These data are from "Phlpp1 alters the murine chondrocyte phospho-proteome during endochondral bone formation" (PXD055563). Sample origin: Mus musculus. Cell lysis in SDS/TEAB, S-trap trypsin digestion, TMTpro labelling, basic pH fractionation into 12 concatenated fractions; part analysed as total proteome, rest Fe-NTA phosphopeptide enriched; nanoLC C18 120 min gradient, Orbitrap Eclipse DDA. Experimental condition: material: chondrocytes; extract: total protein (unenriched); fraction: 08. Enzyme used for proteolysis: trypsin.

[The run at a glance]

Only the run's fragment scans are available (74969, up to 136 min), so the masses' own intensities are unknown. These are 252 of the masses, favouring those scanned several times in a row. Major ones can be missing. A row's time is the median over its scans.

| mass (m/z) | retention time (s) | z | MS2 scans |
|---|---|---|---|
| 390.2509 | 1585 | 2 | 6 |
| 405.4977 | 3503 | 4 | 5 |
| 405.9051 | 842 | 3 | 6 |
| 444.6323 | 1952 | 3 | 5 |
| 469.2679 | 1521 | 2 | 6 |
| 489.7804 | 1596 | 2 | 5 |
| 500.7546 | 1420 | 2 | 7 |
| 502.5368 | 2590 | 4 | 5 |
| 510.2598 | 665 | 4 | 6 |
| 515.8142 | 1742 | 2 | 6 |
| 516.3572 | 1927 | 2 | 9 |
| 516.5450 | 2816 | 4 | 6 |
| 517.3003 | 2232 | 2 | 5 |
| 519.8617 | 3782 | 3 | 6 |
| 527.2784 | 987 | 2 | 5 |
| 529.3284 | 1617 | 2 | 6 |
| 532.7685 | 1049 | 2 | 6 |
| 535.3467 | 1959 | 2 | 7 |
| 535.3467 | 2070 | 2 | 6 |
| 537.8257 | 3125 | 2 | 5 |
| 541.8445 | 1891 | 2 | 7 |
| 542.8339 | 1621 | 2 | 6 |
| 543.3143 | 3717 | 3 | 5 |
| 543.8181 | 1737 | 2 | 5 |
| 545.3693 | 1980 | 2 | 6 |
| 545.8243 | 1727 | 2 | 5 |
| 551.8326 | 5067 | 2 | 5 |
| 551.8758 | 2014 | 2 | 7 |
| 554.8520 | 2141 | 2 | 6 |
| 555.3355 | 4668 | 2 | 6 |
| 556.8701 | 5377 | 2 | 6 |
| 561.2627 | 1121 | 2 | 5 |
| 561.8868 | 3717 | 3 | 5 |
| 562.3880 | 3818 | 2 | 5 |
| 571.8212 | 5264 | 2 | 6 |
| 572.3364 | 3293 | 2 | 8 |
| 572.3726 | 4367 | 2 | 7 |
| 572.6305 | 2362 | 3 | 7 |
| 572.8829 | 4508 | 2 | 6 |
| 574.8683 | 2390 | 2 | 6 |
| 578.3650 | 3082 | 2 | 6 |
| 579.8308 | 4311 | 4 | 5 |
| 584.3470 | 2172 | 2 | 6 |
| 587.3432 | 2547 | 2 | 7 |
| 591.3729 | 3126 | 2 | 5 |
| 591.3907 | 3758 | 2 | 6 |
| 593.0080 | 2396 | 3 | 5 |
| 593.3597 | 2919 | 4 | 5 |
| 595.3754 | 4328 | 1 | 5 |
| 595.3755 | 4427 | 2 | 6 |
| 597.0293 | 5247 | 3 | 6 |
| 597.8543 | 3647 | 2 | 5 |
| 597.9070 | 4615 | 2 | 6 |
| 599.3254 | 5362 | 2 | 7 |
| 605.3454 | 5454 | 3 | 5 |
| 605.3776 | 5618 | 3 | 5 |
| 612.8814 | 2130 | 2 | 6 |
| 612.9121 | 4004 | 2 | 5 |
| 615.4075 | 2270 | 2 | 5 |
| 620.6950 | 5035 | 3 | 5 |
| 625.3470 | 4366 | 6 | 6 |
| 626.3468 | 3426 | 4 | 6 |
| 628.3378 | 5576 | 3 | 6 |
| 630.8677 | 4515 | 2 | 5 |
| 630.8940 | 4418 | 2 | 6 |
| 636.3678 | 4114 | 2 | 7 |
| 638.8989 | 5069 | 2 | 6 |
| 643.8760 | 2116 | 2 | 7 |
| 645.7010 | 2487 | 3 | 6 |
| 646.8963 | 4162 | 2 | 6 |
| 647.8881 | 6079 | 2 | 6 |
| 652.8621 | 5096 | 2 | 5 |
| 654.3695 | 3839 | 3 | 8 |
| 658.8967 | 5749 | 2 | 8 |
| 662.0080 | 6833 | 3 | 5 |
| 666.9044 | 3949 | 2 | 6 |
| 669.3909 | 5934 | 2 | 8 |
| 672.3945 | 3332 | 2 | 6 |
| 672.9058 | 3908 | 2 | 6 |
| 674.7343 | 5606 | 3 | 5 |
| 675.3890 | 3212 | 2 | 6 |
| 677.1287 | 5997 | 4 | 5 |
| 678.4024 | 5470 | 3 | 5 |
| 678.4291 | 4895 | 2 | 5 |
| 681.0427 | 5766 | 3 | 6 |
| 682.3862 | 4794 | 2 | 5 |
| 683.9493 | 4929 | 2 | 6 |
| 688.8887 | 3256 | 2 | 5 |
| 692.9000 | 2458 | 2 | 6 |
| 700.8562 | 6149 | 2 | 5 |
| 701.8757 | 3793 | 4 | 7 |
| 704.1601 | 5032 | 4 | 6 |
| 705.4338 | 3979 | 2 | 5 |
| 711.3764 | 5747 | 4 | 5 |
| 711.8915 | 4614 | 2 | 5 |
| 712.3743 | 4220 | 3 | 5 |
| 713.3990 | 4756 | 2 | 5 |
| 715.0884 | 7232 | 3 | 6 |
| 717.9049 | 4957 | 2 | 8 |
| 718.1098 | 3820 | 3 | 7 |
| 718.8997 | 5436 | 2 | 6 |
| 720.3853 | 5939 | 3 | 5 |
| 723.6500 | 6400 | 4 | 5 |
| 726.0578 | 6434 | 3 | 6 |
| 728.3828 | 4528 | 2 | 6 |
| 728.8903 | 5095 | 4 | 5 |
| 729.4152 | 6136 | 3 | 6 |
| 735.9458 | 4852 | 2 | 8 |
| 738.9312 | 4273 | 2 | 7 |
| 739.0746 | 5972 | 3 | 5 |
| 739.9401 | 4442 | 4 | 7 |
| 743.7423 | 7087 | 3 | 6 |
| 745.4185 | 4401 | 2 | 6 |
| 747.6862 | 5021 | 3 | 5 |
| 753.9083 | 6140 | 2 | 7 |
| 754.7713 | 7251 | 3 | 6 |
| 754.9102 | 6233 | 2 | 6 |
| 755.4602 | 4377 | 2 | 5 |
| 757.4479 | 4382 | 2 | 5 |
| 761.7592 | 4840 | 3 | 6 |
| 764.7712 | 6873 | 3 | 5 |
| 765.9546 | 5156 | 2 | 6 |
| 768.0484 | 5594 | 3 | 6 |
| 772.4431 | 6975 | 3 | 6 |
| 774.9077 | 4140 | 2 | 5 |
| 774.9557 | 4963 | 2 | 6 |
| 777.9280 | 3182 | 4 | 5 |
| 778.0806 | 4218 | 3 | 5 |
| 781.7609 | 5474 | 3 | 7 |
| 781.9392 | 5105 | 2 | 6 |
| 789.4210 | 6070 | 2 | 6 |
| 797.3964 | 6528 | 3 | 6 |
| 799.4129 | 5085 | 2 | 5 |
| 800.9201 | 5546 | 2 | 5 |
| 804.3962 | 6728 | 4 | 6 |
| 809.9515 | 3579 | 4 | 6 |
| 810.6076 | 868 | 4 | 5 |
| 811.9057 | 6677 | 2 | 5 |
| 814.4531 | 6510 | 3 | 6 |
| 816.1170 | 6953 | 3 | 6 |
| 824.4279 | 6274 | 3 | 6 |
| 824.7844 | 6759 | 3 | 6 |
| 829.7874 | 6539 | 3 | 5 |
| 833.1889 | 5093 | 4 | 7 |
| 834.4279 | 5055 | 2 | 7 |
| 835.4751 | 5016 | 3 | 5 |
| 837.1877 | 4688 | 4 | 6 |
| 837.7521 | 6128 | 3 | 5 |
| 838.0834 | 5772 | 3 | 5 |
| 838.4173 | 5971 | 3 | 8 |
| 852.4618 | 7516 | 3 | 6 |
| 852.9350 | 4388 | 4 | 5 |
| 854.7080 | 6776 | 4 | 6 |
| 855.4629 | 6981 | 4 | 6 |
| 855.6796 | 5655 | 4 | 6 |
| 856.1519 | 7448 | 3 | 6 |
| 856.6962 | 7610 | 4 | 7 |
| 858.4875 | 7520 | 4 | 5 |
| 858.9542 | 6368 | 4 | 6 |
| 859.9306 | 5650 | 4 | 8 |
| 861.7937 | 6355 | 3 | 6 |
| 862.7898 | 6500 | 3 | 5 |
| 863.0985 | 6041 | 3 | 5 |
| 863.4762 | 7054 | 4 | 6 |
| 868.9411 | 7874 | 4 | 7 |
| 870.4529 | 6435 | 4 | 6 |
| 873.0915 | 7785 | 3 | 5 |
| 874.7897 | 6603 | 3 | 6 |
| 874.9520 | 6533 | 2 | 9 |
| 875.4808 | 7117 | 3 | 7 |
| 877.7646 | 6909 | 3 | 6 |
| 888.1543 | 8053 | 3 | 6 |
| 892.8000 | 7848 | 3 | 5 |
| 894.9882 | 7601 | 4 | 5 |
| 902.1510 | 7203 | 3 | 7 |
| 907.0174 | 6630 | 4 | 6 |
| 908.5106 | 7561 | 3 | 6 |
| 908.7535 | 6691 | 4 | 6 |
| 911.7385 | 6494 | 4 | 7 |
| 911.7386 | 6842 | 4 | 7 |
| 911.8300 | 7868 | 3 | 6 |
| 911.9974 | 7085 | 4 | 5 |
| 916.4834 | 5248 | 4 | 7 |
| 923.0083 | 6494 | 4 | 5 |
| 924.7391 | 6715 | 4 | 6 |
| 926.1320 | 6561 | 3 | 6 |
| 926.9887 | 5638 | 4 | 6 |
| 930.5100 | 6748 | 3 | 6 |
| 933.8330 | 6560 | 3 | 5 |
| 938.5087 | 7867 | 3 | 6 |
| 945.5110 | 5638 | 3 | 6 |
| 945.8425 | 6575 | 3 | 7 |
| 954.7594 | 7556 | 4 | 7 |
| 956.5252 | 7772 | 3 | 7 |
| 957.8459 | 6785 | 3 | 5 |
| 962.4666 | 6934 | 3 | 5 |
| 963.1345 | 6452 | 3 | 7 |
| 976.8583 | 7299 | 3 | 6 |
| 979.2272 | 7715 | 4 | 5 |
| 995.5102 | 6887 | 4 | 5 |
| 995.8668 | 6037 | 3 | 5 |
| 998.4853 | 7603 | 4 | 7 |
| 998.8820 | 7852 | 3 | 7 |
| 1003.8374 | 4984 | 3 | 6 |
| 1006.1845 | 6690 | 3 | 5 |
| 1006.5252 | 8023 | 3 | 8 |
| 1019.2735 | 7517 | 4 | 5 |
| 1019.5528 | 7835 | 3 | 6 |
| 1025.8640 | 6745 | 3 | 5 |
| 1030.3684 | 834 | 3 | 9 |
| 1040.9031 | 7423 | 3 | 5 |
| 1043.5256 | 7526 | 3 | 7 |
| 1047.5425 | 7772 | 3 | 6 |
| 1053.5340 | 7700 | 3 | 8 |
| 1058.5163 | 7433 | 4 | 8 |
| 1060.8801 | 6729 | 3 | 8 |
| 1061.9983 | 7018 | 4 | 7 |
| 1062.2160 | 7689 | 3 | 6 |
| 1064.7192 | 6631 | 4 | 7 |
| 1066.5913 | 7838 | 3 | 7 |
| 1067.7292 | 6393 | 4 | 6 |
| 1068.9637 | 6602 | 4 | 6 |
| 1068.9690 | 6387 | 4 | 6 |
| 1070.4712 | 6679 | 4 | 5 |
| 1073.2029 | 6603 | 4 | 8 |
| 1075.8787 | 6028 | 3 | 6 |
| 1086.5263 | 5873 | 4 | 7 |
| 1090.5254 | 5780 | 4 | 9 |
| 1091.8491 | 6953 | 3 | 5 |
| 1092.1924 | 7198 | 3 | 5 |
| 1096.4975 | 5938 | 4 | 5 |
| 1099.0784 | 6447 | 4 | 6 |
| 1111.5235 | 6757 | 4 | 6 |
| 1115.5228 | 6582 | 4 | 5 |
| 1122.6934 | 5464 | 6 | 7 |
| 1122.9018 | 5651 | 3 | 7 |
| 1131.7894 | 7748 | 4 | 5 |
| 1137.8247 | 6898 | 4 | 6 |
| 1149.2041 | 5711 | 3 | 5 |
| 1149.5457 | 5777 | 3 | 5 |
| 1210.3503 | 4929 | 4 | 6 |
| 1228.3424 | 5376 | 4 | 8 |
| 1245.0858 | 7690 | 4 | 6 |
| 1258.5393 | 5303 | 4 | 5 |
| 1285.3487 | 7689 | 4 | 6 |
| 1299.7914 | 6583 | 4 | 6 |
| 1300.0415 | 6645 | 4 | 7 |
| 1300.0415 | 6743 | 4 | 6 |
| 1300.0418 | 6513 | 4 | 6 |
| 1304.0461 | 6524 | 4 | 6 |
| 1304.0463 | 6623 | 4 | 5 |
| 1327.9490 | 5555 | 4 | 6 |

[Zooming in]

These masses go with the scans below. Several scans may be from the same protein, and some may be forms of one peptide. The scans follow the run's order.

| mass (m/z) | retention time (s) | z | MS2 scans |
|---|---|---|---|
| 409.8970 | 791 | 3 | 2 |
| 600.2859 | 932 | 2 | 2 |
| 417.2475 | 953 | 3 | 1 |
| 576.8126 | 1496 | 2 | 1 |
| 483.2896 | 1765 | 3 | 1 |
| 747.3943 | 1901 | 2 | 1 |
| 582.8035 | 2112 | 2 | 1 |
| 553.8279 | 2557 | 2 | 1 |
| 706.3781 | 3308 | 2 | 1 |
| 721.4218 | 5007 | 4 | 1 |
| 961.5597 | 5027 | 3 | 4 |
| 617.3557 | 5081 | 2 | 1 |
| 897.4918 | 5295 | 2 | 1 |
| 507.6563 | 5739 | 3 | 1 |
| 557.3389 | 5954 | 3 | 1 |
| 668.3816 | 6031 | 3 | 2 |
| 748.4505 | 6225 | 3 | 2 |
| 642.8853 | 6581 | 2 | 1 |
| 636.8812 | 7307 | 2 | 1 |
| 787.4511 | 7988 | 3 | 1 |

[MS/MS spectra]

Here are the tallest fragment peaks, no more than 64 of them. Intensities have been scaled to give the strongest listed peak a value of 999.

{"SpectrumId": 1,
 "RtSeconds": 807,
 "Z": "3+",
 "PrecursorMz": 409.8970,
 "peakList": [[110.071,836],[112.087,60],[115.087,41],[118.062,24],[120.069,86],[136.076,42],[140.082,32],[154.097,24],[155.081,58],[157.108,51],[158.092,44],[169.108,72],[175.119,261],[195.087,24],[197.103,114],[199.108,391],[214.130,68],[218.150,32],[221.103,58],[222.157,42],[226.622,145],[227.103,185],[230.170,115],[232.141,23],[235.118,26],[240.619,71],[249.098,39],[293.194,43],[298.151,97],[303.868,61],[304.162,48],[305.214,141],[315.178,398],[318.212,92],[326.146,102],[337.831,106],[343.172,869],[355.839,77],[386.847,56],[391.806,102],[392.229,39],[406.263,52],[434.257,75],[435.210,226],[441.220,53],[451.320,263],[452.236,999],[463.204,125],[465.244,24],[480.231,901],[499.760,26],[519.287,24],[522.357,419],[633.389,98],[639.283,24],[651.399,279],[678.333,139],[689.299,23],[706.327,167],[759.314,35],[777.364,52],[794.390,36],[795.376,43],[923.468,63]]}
Suggested sequence: RGEHPEAK[TMTpro]
Estimated confidence: very high, 99%
Protein: General transcription factor 3C polypeptide 1 (Gtf3c1, Q8K284)
Identified fragments: 452.236 -> a4+, 480.231 -> b4+, 343.172 -> b3+, 110.071 -> imm(H), 522.357 -> y2+, 315.178 -> a3+, 199.108 -> int(PE-CO), 651.399 -> y3+, 451.320 -> y1+, 227.103 -> int(PE), 706.327 -> b6+, 305.214 -> whole tag, 678.333 -> a6+, 463.204 -> b4-NH3+, 197.103 -> b2-NH3+, 326.146 -> b3-NH3+, 633.389 -> y3-H2O+, 434.257 -> y5-H2O++, 240.619 -> b4++, 214.130 -> b2+, 112.087 -> imm(R-NH3), 777.364 -> b7+, 235.118 -> int(HP), 689.299 -> b6-NH3+

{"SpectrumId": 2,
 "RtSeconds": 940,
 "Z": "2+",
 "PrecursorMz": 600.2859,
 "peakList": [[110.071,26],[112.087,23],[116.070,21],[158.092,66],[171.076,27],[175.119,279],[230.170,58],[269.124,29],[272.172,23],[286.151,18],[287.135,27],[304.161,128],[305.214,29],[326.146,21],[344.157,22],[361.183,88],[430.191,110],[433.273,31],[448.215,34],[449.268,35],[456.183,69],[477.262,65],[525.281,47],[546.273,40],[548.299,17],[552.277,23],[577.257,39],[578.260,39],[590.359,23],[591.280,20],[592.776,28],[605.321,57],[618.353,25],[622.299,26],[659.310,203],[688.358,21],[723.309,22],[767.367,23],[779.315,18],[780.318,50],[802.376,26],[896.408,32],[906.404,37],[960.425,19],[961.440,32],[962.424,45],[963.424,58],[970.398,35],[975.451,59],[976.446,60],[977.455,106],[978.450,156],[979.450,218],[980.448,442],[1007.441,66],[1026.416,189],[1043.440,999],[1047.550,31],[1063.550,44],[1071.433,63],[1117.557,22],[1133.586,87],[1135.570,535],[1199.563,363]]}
Suggested sequence: [TMTpro]-GDAGM[Oxidation]SGER
Estimated confidence: very high, 99%
Protein: Collagen alpha-2(IV) chain (Col4a2, P08122)
Identified fragments: 1199.563 -> precursor+, 175.119 -> y1+, 659.310 -> y7-CH4SO+, 304.161 -> y2+, 361.183 -> y3+, 158.092 -> y1-NH3+, 1007.441 -> b8-H2O+, 477.262 -> b2+, 605.321 -> b4+, 449.268 -> a2+, 448.215 -> y4+, 896.408 -> b7+, 305.214 -> whole tag, 287.135 -> y2-NH3+, 112.087 -> imm(R-NH3), 723.309 -> y7+, 344.157 -> y3-NH3+, 688.358 -> b5-CH4SO+, 591.280 -> precursor-H2O++, 286.151 -> y2-H2O+, 548.299 -> b3+

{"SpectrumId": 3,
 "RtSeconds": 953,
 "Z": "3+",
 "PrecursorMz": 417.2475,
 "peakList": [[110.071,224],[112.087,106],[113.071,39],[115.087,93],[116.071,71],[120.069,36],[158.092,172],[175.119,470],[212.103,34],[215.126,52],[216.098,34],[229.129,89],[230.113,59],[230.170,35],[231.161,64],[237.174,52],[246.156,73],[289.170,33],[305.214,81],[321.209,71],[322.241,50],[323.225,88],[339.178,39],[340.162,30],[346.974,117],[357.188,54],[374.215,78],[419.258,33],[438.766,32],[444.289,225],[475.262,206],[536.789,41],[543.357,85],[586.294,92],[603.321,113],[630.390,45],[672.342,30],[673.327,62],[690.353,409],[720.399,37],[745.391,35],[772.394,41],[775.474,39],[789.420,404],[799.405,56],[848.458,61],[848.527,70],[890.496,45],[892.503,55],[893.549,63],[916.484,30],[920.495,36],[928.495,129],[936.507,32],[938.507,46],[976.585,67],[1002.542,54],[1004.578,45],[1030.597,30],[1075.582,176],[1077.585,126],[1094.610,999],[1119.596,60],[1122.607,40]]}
Suggested sequence: [TMTpro]-RVSQTQAR
Estimated confidence: very high, 99%
Protein: Protein Smaug homolog 1 (Samd4a, Q8CBY1)
Identified fragments: 175.119 -> y1+, 690.353 -> y6+, 789.420 -> y7+, 475.262 -> y4+, 158.092 -> y1-NH3+, 603.321 -> y5+, 112.087 -> imm(R-NH3), 586.294 -> y5-NH3+, 229.129 -> y2-NH3+, 543.357 -> b2-NH3+, 305.214 -> whole tag, 374.215 -> y3+, 246.156 -> y2+, 976.585 -> a6+, 231.161 -> b1++, 673.327 -> y6-NH3+, 230.113 -> int(QT), 357.188 -> y3-NH3+, 630.390 -> b3-NH3+, 1004.578 -> b6+, 772.394 -> y7-NH3+, 775.474 -> b4+, 212.103 -> int(QT-H2O), 216.098 -> int(SQ), 438.766 -> b5++, 672.342 -> y6-H2O+

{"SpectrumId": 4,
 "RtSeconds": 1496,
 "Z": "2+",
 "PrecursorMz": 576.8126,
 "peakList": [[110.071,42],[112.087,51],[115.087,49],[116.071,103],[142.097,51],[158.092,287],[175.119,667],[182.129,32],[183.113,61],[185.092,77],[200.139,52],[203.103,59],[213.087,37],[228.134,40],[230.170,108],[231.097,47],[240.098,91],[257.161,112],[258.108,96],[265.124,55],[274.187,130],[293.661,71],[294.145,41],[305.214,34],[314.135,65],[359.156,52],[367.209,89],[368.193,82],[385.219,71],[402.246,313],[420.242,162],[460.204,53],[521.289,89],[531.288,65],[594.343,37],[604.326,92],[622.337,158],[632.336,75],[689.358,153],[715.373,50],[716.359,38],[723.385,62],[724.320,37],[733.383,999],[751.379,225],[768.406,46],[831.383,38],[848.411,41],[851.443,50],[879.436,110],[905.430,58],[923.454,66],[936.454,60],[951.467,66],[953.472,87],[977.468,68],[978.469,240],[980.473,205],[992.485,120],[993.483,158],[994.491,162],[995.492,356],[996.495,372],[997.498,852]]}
Suggested sequence: [TMTpro]-DTTEQVR
Estimated confidence: very high, 99%
Protein: Ataxin-2 (Atxn2, O70305)
Identified fragments: 733.383 -> y6+, 175.119 -> y1+, 402.246 -> y3+, 158.092 -> y1-NH3+, 751.379 -> b4+, 420.242 -> b1+, 622.337 -> b3+, 274.187 -> y2+, 257.161 -> y2-NH3+, 879.436 -> b5+, 258.108 -> int(EQ), 604.326 -> b3-H2O+, 240.098 -> int(EQ-H2O), 521.289 -> b2+, 185.092 -> int(TT-H2O), 632.336 -> y5+, 385.219 -> y3-NH3+, 531.288 -> y4+, 723.385 -> a4+, 203.103 -> int(TT), 460.204 -> int(TTEQ), 200.139 -> int(QV-CO), 359.156 -> int(TEQ), 112.087 -> imm(R-NH3), 715.373 -> y6-H2O+, 851.443 -> a5+, 231.097 -> int(TE), 228.134 -> int(QV), 716.359 -> y6-NH3+, 594.343 -> a3+, 213.087 -> int(TE-H2O), 305.214 -> whole tag

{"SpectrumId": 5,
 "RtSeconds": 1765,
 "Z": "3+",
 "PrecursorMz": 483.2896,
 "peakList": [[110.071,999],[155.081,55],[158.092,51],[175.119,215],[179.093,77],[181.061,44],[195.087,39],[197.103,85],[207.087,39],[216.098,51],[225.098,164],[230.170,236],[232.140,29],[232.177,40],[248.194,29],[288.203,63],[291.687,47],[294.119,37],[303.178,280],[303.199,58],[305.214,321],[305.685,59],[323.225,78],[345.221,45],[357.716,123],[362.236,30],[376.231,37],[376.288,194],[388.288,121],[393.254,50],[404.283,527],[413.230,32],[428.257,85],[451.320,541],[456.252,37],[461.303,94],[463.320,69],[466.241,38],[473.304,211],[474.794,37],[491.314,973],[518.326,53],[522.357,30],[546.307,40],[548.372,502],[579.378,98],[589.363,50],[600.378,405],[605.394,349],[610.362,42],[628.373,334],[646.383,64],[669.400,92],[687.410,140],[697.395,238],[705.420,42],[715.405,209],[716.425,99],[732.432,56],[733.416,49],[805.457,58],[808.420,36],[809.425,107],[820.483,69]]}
Suggested sequence: [TMTpro]-VSHSQGPK[TMTpro]
Estimated confidence: very high, 99%
Protein: General transcription factor 3C polypeptide 1 (Gtf3c1, Q8K284)
Identified fragments: 110.071 -> imm(H), 491.314 -> b2+, 451.320 -> y1+, 404.283 -> b1+, 548.372 -> y2+, 600.378 -> a3+, 605.394 -> y3+, 628.373 -> b3+, 305.214 -> whole tag, 697.395 -> b4-H2O+, 473.304 -> b2-H2O+, 715.405 -> b4+, 376.288 -> a1+, 225.098 -> int(SH), 687.410 -> a4+, 716.425 -> y4-NH3+, 197.103 -> int(SH-CO), 820.483 -> y5+, 463.320 -> a2+, 305.685 -> b3-H2O++, 303.199 -> y3++, 155.081 -> int(GP), 216.098 -> int(SQ), 610.362 -> b3-H2O+, 207.087 -> int(SH-H2O), 413.230 -> b5-H2O++
Probably co-isolated: [TMTpro]-GVGAGSHGAK[TMTpro], charge 3, m/z 483.62; its peaks: 461.303 -> b2+, 518.326 -> b3+, 522.357 -> y2+, 579.378 -> y3+, 589.363 -> b4+, 646.383 -> b5+, 733.416 -> b6+

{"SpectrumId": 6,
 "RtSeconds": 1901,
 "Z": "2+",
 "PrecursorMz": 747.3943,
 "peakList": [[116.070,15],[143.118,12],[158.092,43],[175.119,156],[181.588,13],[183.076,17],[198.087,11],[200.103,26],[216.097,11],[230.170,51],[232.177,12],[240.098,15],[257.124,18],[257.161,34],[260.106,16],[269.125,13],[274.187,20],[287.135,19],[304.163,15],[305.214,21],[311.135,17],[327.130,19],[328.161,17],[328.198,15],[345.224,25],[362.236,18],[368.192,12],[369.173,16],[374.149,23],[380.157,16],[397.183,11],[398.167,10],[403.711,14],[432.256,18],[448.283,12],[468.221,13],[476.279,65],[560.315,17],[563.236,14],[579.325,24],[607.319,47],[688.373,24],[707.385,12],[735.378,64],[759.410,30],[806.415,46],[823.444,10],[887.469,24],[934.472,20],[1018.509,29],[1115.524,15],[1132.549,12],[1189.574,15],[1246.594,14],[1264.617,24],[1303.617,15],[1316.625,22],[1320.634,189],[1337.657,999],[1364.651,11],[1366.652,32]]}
Suggested sequence: [TMTpro]-GNMQAQQSAVR
Estimated confidence: very high, 99%
Protein: Suppressor of SWI4 1 homolog (Ppan, Q91YU8)
Identified fragments: 175.119 -> y1+, 476.279 -> b2+, 735.378 -> b4+, 607.319 -> b3+, 806.415 -> b5+, 158.092 -> y1-NH3+, 257.161 -> y2-NH3+, 759.410 -> y7+, 1018.509 -> y9+, 345.224 -> y3+, 688.373 -> y6+, 579.325 -> a3+, 887.469 -> y8+, 374.149 -> int(NMQ), 305.214 -> whole tag, 274.187 -> y2+, 934.472 -> b6+, 287.135 -> int(QSA), 362.236 -> b1+, 432.256 -> y4+, 328.161 -> int(QAQ), 560.315 -> y5+, 1115.524 -> y10-NH3+, 328.198 -> y3-NH3+, 269.125 -> int(QSA-H2O), 448.283 -> a2+, 1132.549 -> y10+, 707.385 -> a4+

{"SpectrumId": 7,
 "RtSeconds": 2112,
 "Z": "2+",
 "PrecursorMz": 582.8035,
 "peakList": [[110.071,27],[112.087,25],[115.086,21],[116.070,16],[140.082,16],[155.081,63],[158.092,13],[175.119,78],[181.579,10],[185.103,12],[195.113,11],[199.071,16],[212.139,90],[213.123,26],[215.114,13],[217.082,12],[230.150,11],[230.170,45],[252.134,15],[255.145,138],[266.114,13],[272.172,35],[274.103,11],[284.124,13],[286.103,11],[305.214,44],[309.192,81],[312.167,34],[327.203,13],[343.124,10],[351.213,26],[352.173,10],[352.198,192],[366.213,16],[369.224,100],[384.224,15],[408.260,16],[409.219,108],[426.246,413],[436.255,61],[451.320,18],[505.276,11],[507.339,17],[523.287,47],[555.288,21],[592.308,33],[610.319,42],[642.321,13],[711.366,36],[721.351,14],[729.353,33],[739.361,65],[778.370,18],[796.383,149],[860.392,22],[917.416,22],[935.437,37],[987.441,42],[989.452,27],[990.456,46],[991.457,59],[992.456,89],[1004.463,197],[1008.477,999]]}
Suggested sequence: [TMTpro]-MSSEGPPR
Estimated confidence: very high, 99%
Protein: Ataxin-2 (Atxn2, O70305)
Identified fragments: 426.246 -> y4+, 352.198 -> y3-NH3+, 796.383 -> b5+, 255.145 -> y2-NH3+, 409.219 -> y4-NH3+, 369.224 -> y3+, 175.119 -> y1+, 739.361 -> b4+, 155.081 -> int(GP), 436.255 -> b1+, 523.287 -> b2+, 305.214 -> whole tag, 610.319 -> b3+, 711.366 -> a4+, 272.172 -> y2+, 592.308 -> b3-H2O+, 729.353 -> y7+, 351.213 -> y3-H2O+, 112.087 -> imm(R-NH3), 555.288 -> y5+, 778.370 -> b5-H2O+, 408.260 -> a1+, 199.071 -> int(SE-H2O), 252.134 -> int(GPP), 721.351 -> b4-H2O+, 642.321 -> y6+, 266.114 -> int(EGP-H2O), 284.124 -> int(EGP), 158.092 -> y1-NH3+, 217.082 -> int(SE), 195.113 -> int(PP), 274.103 -> int(SEG), 505.276 -> b2-H2O+

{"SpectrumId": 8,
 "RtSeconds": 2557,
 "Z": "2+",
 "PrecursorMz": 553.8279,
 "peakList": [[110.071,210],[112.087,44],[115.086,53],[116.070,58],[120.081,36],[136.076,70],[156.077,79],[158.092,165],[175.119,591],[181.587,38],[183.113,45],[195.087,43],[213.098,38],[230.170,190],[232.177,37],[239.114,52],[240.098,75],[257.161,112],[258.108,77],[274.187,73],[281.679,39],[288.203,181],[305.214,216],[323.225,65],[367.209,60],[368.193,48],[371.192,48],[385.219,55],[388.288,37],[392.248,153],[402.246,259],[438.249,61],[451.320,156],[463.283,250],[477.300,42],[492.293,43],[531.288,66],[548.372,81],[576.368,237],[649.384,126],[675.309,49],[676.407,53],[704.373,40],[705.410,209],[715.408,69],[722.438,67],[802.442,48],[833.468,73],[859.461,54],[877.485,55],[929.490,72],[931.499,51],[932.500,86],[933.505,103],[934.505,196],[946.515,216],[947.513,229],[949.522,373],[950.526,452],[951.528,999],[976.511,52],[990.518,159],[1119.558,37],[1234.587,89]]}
Suggested sequence: [TMTpro]-SAIEQVR
Estimated confidence: very high, 99%
Protein: General transcription factor 3C polypeptide 1 (Gtf3c1, Q8K284)
Identified fragments: 175.119 -> y1+, 402.246 -> y3+, 463.283 -> b2+, 576.368 -> b3+, 305.214 -> whole tag, 705.410 -> b4+, 158.092 -> y1-NH3+, 392.248 -> b1+, 257.161 -> y2-NH3+, 548.372 -> a3+, 833.468 -> b5+, 274.187 -> y2+, 715.408 -> y6+, 531.288 -> y4+, 385.219 -> y3-NH3+, 371.192 -> int(IEQ), 112.087 -> imm(R-NH3)

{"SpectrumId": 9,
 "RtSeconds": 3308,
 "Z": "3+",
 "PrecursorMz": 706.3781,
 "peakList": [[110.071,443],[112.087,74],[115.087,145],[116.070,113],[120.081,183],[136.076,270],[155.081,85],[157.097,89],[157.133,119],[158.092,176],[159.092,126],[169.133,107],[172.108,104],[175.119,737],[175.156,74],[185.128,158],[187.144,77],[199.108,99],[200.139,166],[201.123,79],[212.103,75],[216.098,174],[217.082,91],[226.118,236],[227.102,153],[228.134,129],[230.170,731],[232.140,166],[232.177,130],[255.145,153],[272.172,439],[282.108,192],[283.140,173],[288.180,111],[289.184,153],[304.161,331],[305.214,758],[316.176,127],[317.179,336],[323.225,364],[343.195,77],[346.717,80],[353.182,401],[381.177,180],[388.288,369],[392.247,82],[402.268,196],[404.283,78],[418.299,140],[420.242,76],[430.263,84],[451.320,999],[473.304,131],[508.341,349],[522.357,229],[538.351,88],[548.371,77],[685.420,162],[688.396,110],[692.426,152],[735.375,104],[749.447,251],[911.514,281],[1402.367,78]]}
Suggested sequence: no reliable match

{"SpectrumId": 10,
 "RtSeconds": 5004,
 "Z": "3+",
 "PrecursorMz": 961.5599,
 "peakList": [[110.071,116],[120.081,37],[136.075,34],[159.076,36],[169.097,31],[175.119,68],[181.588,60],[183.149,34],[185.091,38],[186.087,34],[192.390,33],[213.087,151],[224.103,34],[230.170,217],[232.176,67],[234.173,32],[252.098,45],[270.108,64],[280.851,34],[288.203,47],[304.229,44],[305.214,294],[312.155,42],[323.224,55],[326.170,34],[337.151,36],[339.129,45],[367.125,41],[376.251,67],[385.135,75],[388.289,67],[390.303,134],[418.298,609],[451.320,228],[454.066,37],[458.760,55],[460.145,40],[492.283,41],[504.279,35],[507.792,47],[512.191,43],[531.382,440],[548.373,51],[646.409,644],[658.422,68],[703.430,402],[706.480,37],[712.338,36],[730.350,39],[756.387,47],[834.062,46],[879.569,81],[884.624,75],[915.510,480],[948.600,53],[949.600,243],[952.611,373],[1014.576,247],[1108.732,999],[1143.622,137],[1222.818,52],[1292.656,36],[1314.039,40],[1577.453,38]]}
Suggested sequence: [TMTpro]-LLN[Deamidated]GPDVETGTSTAIPQK[TMTpro]K[TMTpro]
Estimated confidence: very high, 99%
Protein: Putative divalent cation/proton antiporter TMEM165 (Tmem165, P52875)
Identified fragments: 1108.732 -> y4+, 646.409 -> b3+, 418.298 -> b1+, 915.510 -> b6+, 531.382 -> b2+, 703.430 -> b4+, 305.214 -> whole tag, 1014.576 -> b7+, 451.320 -> y1+, 213.087 -> int(PD), 1143.622 -> b8+, 390.303 -> a1+, 385.135 -> int(N[Deamidated]GPD), 658.422 -> int(PQK[TMTpro]), 270.108 -> int(N[Deamidated]GP), 312.155 -> int(PDV), 185.091 -> int(PD-CO), 159.076 -> int(TG)

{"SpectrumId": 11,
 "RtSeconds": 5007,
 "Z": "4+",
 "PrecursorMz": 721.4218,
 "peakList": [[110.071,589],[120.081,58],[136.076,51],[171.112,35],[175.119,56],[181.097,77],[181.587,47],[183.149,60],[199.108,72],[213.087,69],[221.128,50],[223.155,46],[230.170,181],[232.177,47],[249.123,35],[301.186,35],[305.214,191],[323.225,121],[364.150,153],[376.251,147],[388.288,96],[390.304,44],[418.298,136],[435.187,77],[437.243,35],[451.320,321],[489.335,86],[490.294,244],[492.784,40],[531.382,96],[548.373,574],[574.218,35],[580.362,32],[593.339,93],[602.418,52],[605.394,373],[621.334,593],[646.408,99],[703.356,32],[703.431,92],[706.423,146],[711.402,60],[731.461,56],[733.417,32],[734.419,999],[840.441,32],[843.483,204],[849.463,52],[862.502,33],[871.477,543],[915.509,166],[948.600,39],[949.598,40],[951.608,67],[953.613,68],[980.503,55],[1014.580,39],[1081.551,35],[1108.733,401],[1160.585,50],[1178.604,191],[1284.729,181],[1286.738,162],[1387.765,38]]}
Same neutral mass as scan 10, at another charge and at about the same time. Shared peaks include that scan's b1+, b2+, b3+, b4+, b6+, b7+, y1+ and y4+.
Suggested sequence: [TMTpro]-LLN[Deamidated]GPDVETGTSTAIPQK[TMTpro]K[TMTpro]
Estimated confidence: high, 90%
Protein: Putative divalent cation/proton antiporter TMEM165 (Tmem165, P52875)
Identified fragments: 1108.733 -> y4+, 451.320 -> y1+, 305.214 -> whole tag, 915.509 -> b6+, 418.298 -> b1+, 646.408 -> b3+, 531.382 -> b2+, 703.431 -> b4+, 390.304 -> a1+, 1014.580 -> b7+

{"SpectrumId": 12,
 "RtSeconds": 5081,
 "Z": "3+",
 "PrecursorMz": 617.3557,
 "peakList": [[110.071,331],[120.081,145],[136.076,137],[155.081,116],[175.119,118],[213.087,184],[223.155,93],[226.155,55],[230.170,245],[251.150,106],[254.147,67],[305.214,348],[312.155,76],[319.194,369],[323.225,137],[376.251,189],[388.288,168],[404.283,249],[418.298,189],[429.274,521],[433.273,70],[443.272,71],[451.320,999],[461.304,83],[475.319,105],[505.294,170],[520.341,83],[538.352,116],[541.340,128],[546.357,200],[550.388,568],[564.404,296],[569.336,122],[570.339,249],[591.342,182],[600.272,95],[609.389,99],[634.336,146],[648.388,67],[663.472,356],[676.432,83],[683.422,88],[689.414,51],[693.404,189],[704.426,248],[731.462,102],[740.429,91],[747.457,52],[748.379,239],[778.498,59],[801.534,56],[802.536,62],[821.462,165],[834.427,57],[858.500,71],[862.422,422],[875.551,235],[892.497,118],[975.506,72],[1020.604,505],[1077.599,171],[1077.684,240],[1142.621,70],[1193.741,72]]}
Suggested sequence: [TMTpro]-AEENNLPDVLK[TMTpro]
Estimated confidence: very high, 99%
Protein: Prolyl 3-hydroxylase OGFOD1 (Ogfod1, Q3U0K8)
Identified fragments: 451.320 -> y1+, 429.274 -> y5-H2O++, 862.422 -> b5+, 663.472 -> y3+, 305.214 -> whole tag, 564.404 -> y2+, 748.379 -> b4+, 875.551 -> y5+, 376.251 -> b1+, 505.294 -> b2+, 634.336 -> b3+, 312.155 -> int(PDV), 975.506 -> b6+, 778.498 -> y4+, 834.427 -> a5+

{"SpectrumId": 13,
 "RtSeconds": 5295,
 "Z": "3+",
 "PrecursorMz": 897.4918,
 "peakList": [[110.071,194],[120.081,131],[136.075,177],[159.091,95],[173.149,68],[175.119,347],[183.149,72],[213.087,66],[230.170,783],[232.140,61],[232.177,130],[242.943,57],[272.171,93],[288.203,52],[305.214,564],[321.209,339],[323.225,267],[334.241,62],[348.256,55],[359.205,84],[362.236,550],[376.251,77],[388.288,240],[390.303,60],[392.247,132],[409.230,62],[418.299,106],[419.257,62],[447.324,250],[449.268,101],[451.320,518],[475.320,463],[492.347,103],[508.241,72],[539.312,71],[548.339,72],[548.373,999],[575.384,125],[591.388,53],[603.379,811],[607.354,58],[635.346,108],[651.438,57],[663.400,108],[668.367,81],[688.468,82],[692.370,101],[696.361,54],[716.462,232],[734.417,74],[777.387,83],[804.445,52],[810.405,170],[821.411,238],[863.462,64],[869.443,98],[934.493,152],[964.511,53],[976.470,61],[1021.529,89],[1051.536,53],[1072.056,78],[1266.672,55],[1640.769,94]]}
Suggested sequence: [TMTpro]-SGWGELSASTEWK[TMTpro]DPK[TMTpro]
Estimated confidence: very high, 99%
Protein: Trinucleotide repeat-containing gene 6B protein (Tnrc6b, Q8BKI2)
Identified fragments: 548.373 -> y2+, 305.214 -> whole tag, 451.320 -> y1+, 821.411 -> b5+, 934.493 -> b6+, 392.247 -> b1+, 635.346 -> b3+, 663.400 -> y3+, 692.370 -> b4+, 449.268 -> b2+, 159.091 -> imm(W), 1021.529 -> b7+, 1072.056 -> b14++, 734.417 -> int(WK[TMTpro]D), 863.462 -> int(EWK[TMTpro]D), 607.354 -> a3+

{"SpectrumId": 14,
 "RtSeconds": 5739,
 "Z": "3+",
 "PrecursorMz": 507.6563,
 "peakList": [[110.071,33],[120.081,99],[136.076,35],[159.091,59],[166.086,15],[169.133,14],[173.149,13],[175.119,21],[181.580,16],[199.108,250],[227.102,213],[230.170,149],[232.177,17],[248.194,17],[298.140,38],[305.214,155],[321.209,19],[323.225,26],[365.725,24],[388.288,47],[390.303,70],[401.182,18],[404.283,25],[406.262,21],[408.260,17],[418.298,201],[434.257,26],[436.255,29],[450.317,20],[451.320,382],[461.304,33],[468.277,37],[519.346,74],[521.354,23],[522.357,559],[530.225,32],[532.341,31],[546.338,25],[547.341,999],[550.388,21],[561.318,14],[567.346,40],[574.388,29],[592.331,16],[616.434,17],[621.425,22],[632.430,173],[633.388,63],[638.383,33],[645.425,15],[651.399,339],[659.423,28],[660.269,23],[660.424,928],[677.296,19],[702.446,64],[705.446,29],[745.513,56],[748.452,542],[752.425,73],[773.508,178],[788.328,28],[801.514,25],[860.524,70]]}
Suggested sequence: [TMTpro]-LELIPEAK[TMTpro]
Estimated confidence: very high, 99%
Protein: Volume-regulated anion channel subunit LRRC8D (Lrrc8d, Q8BGR2)
Identified fragments: 547.341 -> b2+, 660.424 -> b3+, 522.357 -> y2+, 748.452 -> y4+, 451.320 -> y1+, 651.399 -> y3+, 199.108 -> int(PE-CO), 227.102 -> int(PE), 418.298 -> b1+, 773.508 -> b4+, 632.430 -> a3+, 305.214 -> whole tag, 519.346 -> a2+, 390.303 -> a1+, 633.388 -> y3-H2O+, 745.513 -> a4+, 298.140 -> int(PEA), 365.725 -> y4-H2O++

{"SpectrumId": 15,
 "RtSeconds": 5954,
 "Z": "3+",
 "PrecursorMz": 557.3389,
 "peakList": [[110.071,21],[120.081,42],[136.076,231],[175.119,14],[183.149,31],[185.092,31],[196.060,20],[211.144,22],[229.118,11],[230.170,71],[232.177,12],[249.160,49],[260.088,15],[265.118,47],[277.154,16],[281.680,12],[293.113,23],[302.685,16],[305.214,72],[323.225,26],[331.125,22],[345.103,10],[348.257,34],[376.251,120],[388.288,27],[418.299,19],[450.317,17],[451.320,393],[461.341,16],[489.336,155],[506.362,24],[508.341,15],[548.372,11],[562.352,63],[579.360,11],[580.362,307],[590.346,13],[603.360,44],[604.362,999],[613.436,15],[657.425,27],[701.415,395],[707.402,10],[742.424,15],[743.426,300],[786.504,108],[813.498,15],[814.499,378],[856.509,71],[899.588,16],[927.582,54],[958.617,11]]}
Suggested sequence: [TMTpro]-ALDPLLYEK[TMTpro]
Estimated confidence: very high, 99%
Protein: Geranylgeranyl transferase type-2 subunit alpha (Rabggta, Q9JHK4)
Identified fragments: 604.362 -> b3+, 701.415 -> b4+, 451.320 -> y1+, 814.499 -> b5+, 580.362 -> y2+, 743.426 -> y3+, 136.076 -> imm(Y), 489.336 -> b2+, 376.251 -> b1+, 786.504 -> a5+, 305.214 -> whole tag, 856.509 -> y4+, 562.352 -> y2-H2O+, 927.582 -> b6+, 249.160 -> int(LY-CO), 265.118 -> int(YE-CO), 348.257 -> a1+, 183.149 -> int(PL-CO), 293.113 -> int(YE), 211.144 -> int(PL), 461.341 -> a2+, 899.588 -> a6+, 277.154 -> int(LY), 281.680 -> y2-H2O++, 229.118 -> int(LD)

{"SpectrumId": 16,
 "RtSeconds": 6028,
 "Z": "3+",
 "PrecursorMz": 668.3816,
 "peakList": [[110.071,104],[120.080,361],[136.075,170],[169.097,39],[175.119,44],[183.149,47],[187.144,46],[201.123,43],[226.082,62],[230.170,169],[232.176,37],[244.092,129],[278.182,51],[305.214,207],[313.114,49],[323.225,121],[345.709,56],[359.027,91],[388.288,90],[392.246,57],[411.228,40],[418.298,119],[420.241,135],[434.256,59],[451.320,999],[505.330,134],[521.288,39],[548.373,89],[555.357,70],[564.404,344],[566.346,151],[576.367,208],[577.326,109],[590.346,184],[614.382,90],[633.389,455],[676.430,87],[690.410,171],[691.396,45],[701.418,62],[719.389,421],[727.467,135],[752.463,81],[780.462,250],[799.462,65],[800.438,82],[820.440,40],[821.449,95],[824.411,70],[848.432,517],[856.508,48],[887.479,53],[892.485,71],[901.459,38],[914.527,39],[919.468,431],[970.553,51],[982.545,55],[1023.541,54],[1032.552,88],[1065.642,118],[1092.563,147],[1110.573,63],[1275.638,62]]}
Suggested sequence: [TMTpro]-SLAGFQDSILTDK[TMTpro]
Estimated confidence: very high, 99%
Protein: Conserved oligomeric Golgi complex subunit 7 (Cog7, Q3UM29)
Identified fragments: 451.320 -> y1+, 633.389 -> b4+, 120.080 -> imm(F), 780.462 -> b5+, 576.367 -> b3+, 305.214 -> whole tag, 566.346 -> y2+, 1092.563 -> b8-H2O+, 505.330 -> b2+, 548.373 -> a3+, 752.463 -> a5+, 1110.573 -> b8+, 392.246 -> b1+, 1023.541 -> b7+
Probably co-isolated: [TMTpro]-DLGEEALNEYLK[TMTpro], charge 3, m/z 668.04; its peaks: 564.404 -> y2+, 590.346 -> b3+, 719.389 -> b4+, 727.467 -> y3+, 848.432 -> b5+, 856.508 -> y4+, 919.468 -> b6+, 970.553 -> y5+, 1032.552 -> b7+, 1275.638 -> b9+

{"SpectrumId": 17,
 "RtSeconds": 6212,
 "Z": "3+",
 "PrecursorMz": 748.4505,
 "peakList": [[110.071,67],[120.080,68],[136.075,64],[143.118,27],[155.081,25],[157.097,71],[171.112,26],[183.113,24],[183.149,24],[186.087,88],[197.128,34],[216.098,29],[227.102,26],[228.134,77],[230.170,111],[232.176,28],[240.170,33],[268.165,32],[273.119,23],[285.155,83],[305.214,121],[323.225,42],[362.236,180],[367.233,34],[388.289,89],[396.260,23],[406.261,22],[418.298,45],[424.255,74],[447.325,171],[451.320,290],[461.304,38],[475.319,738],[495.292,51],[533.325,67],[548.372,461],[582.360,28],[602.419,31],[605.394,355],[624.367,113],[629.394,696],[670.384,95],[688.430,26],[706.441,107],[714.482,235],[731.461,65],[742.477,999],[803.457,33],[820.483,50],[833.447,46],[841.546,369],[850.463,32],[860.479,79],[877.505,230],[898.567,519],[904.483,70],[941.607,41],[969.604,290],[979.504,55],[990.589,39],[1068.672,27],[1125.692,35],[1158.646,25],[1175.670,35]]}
Suggested sequence: [TMTpro]-GIPGIVGAVGQIGNTGPK[TMTpro]
Estimated confidence: very high, 99%
Protein: Collagen alpha-2(IX) chain (Col9a2, Q07643)
Identified fragments: 742.477 -> b5+, 475.319 -> b2+, 629.394 -> b4+, 898.567 -> b7+, 548.372 -> y2+, 841.546 -> b6+, 605.394 -> y3+, 969.604 -> b8+, 451.320 -> y1+, 714.482 -> a5+, 877.505 -> y6+, 362.236 -> b1+, 447.325 -> a2+, 305.214 -> whole tag, 706.441 -> y4+, 186.087 -> int(GQ), 285.155 -> int(VGQ), 860.479 -> y6-NH3+, 228.134 -> int(VGA), 424.255 -> int(PGIVG), 157.097 -> int(VG), 495.292 -> int(PGIVGA), 820.483 -> y5+, 941.607 -> a8+, 990.589 -> y7+, 1175.670 -> y9+, 1125.692 -> b10+, 367.233 -> int(PGIV), 803.457 -> y5-NH3+, 268.165 -> int(IPG), 216.098 -> int(NT), 143.118 -> int(GI-CO), 1068.672 -> b9+, 171.112 -> int(GI), 688.430 -> y4-H2O+, 1158.646 -> y9-NH3+, 155.081 -> int(PG), 273.119 -> int(GNT)

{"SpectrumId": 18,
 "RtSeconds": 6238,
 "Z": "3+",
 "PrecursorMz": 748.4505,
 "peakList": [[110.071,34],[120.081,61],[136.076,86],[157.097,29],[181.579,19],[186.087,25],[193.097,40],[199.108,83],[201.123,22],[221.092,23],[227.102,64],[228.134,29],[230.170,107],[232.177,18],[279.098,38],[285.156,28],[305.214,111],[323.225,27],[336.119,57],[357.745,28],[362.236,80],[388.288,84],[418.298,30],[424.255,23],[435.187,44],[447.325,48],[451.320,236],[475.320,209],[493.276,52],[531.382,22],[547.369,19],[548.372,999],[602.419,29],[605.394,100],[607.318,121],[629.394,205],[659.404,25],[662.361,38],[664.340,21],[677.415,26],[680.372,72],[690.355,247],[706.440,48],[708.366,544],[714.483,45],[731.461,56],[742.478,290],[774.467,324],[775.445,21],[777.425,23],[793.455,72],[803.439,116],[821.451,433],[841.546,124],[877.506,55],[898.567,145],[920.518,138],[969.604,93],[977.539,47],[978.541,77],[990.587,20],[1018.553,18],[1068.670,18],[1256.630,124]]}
The same precursor as scan 17 and at about the same time. The peaks in common include scan 17's b8+, b9+, y1+, y2+, y3+, y4+, y6+ and y7+.
Suggested sequence: [TMTpro]-GIPGIVGAVGQIGNTGPK[TMTpro]
Estimated confidence: very high, 99%
Protein: Collagen alpha-2(IX) chain (Col9a2, Q07643)
Identified fragments: 548.372 -> y2+, 742.478 -> b5+, 451.320 -> y1+, 475.320 -> b2+, 629.394 -> b4+, 898.567 -> b7+, 841.546 -> b6+, 305.214 -> whole tag, 605.394 -> y3+, 969.604 -> b8+, 362.236 -> b1+, 877.506 -> y6+, 706.440 -> y4+, 447.325 -> a2+, 714.483 -> a5+, 157.097 -> int(VG), 228.134 -> int(VGA), 285.156 -> int(VGQ), 186.087 -> int(GQ), 424.255 -> int(PGIVG), 990.587 -> y7+, 1068.670 -> b9+
Probably co-isolated: [TMTpro]-GMNTLVGYDLVPEPK[TMTpro], charge 3, m/z 747.75; its peaks: 493.276 -> b2+, 607.318 -> b3+, 677.415 -> y3+, 708.366 -> b4+, 774.467 -> y4+, 821.451 -> b5+, 920.518 -> b6+, 977.539 -> b7+

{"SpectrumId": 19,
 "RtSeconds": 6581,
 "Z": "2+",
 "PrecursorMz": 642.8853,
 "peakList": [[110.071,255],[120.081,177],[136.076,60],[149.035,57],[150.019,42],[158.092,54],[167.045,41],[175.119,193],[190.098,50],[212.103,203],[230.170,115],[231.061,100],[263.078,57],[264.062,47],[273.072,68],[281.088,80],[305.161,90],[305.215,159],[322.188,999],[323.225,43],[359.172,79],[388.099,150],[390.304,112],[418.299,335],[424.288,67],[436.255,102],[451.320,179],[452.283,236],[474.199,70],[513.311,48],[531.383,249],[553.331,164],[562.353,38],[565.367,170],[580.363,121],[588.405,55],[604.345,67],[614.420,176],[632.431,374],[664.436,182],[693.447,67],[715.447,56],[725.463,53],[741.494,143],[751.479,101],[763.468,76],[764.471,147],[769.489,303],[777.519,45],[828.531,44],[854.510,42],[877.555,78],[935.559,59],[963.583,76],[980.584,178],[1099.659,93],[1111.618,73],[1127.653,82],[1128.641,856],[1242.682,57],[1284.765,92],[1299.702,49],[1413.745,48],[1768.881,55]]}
Suggested sequence: [TMTpro]-FIVIADFR
Estimated confidence: very high, 99%
Protein: Ribose-5-phosphate isomerase (Rpia, P47968)
Identified fragments: 322.188 -> y2+, 452.283 -> b1+, 175.119 -> y1+, 664.436 -> b3+, 120.081 -> imm(F), 565.367 -> b2+, 305.215 -> whole tag, 1284.765 -> precursor+, 305.161 -> y2-NH3+, 963.583 -> b6+, 424.288 -> a1+, 158.092 -> y1-NH3+, 777.519 -> b4+

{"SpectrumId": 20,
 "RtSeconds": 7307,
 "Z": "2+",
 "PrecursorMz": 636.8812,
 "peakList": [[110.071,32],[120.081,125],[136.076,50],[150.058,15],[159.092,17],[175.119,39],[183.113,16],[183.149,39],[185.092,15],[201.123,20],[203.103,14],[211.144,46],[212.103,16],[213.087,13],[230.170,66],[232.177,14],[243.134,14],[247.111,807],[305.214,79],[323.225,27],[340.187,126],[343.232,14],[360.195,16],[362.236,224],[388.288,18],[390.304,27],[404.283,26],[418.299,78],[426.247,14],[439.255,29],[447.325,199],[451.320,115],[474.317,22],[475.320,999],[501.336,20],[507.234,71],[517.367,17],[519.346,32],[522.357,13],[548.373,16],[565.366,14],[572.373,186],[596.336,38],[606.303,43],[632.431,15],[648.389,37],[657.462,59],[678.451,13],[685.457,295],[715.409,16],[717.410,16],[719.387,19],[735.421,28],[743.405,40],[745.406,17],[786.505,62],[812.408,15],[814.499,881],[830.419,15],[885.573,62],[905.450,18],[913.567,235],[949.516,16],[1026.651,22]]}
Suggested sequence: [TMTpro]-GIPIEVIPM
Estimated confidence: very high, 99%
Protein: Ribose-5-phosphate isomerase (Rpia, P47968)
Identified fragments: 475.320 -> b2+, 814.499 -> b5+, 247.111 -> y2+, 685.457 -> b4+, 913.567 -> b6+, 362.236 -> b1+, 447.325 -> a2+, 572.373 -> b3+, 340.187 -> int(PIE), 305.214 -> whole tag, 786.505 -> a5+, 885.573 -> a6+, 657.462 -> a4+, 211.144 -> int(IP), 183.149 -> int(IP-CO), 439.255 -> int(PIEV), 1026.651 -> b7+, 360.195 -> y3+, 150.058 -> y1+, 243.134 -> int(IE)

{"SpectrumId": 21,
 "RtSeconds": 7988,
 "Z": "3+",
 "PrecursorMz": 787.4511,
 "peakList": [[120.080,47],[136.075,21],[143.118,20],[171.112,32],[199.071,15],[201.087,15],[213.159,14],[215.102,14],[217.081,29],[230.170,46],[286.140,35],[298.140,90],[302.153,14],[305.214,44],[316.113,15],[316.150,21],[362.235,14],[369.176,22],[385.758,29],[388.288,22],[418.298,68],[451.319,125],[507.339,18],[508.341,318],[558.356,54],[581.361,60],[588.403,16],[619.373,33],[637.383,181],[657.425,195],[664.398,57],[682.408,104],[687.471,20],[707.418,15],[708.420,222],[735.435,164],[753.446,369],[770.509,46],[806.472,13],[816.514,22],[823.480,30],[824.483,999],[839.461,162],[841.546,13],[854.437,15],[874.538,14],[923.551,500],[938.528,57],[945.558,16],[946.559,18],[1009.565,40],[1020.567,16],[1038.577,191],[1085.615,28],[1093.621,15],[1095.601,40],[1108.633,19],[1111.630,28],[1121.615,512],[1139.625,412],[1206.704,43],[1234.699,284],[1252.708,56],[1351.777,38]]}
Suggested sequence: [TMTpro]-LYTAAVDTIVAVMAEGK[TMTpro]
Estimated confidence: very high, 99%
Protein: Malignant T-cell-amplified sequence 2 (Mcts2, Q9CQ21)
Identified fragments: 824.483 -> b5+, 1121.615 -> b8-H2O+, 923.551 -> b6+, 1139.625 -> b8+, 753.446 -> b4+, 508.341 -> y2+, 1234.699 -> b9-H2O+, 708.420 -> y4+, 1038.577 -> b7+, 637.383 -> y3+, 735.435 -> b4-H2O+, 839.461 -> y5+, 451.319 -> y1+, 682.408 -> b3+, 298.140 -> int(VDT-H2O), 418.298 -> b1+, 581.361 -> b2+, 938.528 -> y6+, 664.398 -> b3-H2O+, 1252.708 -> b9+, 305.214 -> whole tag, 1009.565 -> y7+, 1351.777 -> b10+, 286.140 -> int(AVD), 619.373 -> y3-H2O+, 171.112 -> int(AV), 217.081 -> int(DT), 1111.630 -> a8+, 136.075 -> imm(Y), 316.150 -> int(VDT), 143.118 -> int(AV-CO), 1108.633 -> y8+, 1020.567 -> b7-H2O+, 199.071 -> int(DT-H2O), 201.087 -> int(AE), 213.159 -> int(IV), 215.102 -> int(VD), 302.153 -> int(AVM), 806.472 -> b5-H2O+
Probably co-isolated: [TMTpro]-VAIVEELVVGYETSLK[TMTpro], charge 3, m/z 786.47; its peaks: 588.403 -> b3+, 687.471 -> b4+, 816.514 -> b5+, 945.558 -> b6+

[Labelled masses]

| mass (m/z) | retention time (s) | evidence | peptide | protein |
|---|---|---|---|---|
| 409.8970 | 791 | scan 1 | RGEHPEAK[TMTpro] | Gtf3c1 |
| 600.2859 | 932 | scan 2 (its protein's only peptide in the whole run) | [TMTpro]-GDAGM[Oxidation]SGER | Col4a2 (rests on one peptide) |
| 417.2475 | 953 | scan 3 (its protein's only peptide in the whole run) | [TMTpro]-RVSQTQAR | Samd4a (rests on one peptide) |
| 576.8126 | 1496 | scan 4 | [TMTpro]-DTTEQVR | Atxn2 |
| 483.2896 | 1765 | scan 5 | [TMTpro]-VSHSQGPK[TMTpro] | Gtf3c1 |
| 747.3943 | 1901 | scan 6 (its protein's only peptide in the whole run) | [TMTpro]-GNMQAQQSAVR | Ppan (rests on one peptide) |
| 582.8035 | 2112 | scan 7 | [TMTpro]-MSSEGPPR | Atxn2 |
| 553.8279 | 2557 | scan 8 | [TMTpro]-SAIEQVR | Gtf3c1 |
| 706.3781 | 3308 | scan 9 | unlabelled | - |
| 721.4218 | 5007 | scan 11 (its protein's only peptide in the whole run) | [TMTpro]-LLN[Deamidated]GPDVETGTSTAIPQK[TMTpro]K[TMTpro] | Tmem165 (rests on one peptide) |
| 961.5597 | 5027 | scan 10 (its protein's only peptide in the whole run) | [TMTpro]-LLN[Deamidated]GPDVETGTSTAIPQK[TMTpro]K[TMTpro] | Tmem165 (rests on one peptide) |
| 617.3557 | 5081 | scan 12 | [TMTpro]-AEENNLPDVLK[TMTpro] | Ogfod1 |
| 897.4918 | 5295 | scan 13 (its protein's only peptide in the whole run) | [TMTpro]-SGWGELSASTEWK[TMTpro]DPK[TMTpro] | Tnrc6b (rests on one peptide) |
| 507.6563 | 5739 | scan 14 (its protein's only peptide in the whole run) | [TMTpro]-LELIPEAK[TMTpro] | Lrrc8d (rests on one peptide) |
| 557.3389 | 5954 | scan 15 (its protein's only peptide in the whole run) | [TMTpro]-ALDPLLYEK[TMTpro] | Rabggta (rests on one peptide) |
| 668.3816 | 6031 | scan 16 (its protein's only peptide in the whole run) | [TMTpro]-SLAGFQDSILTDK[TMTpro] | Cog7 (rests on one peptide) |
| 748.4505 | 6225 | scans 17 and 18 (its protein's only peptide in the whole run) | [TMTpro]-GIPGIVGAVGQIGNTGPK[TMTpro] | Col9a2 (rests on one peptide) |
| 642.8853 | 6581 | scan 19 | [TMTpro]-FIVIADFR | Rpia |
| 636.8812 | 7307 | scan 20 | [TMTpro]-GIPIEVIPM | Rpia |
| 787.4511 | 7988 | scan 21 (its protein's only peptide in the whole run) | [TMTpro]-LYTAAVDTIVAVMAEGK[TMTpro] | Mcts2 (rests on one peptide) |

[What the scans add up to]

- Scans 1, 5 and 8: 3 peptides of General transcription factor 3C polypeptide 1 (Gtf3c1, Q8K284). These scans cover residues 705-711, 1227-1234 and 1476-1483 of its 2101 residues.
- Scans 4 and 7: 2 peptides of Ataxin-2 (Atxn2, O70305). These scans cover residues 584-591 and 875-881 of its 1285 residues.
- Scans 19 and 20: 2 peptides of Ribose-5-phosphate isomerase (Rpia, P47968). These scans cover residues 185-192 and 205-213 of its 303 residues.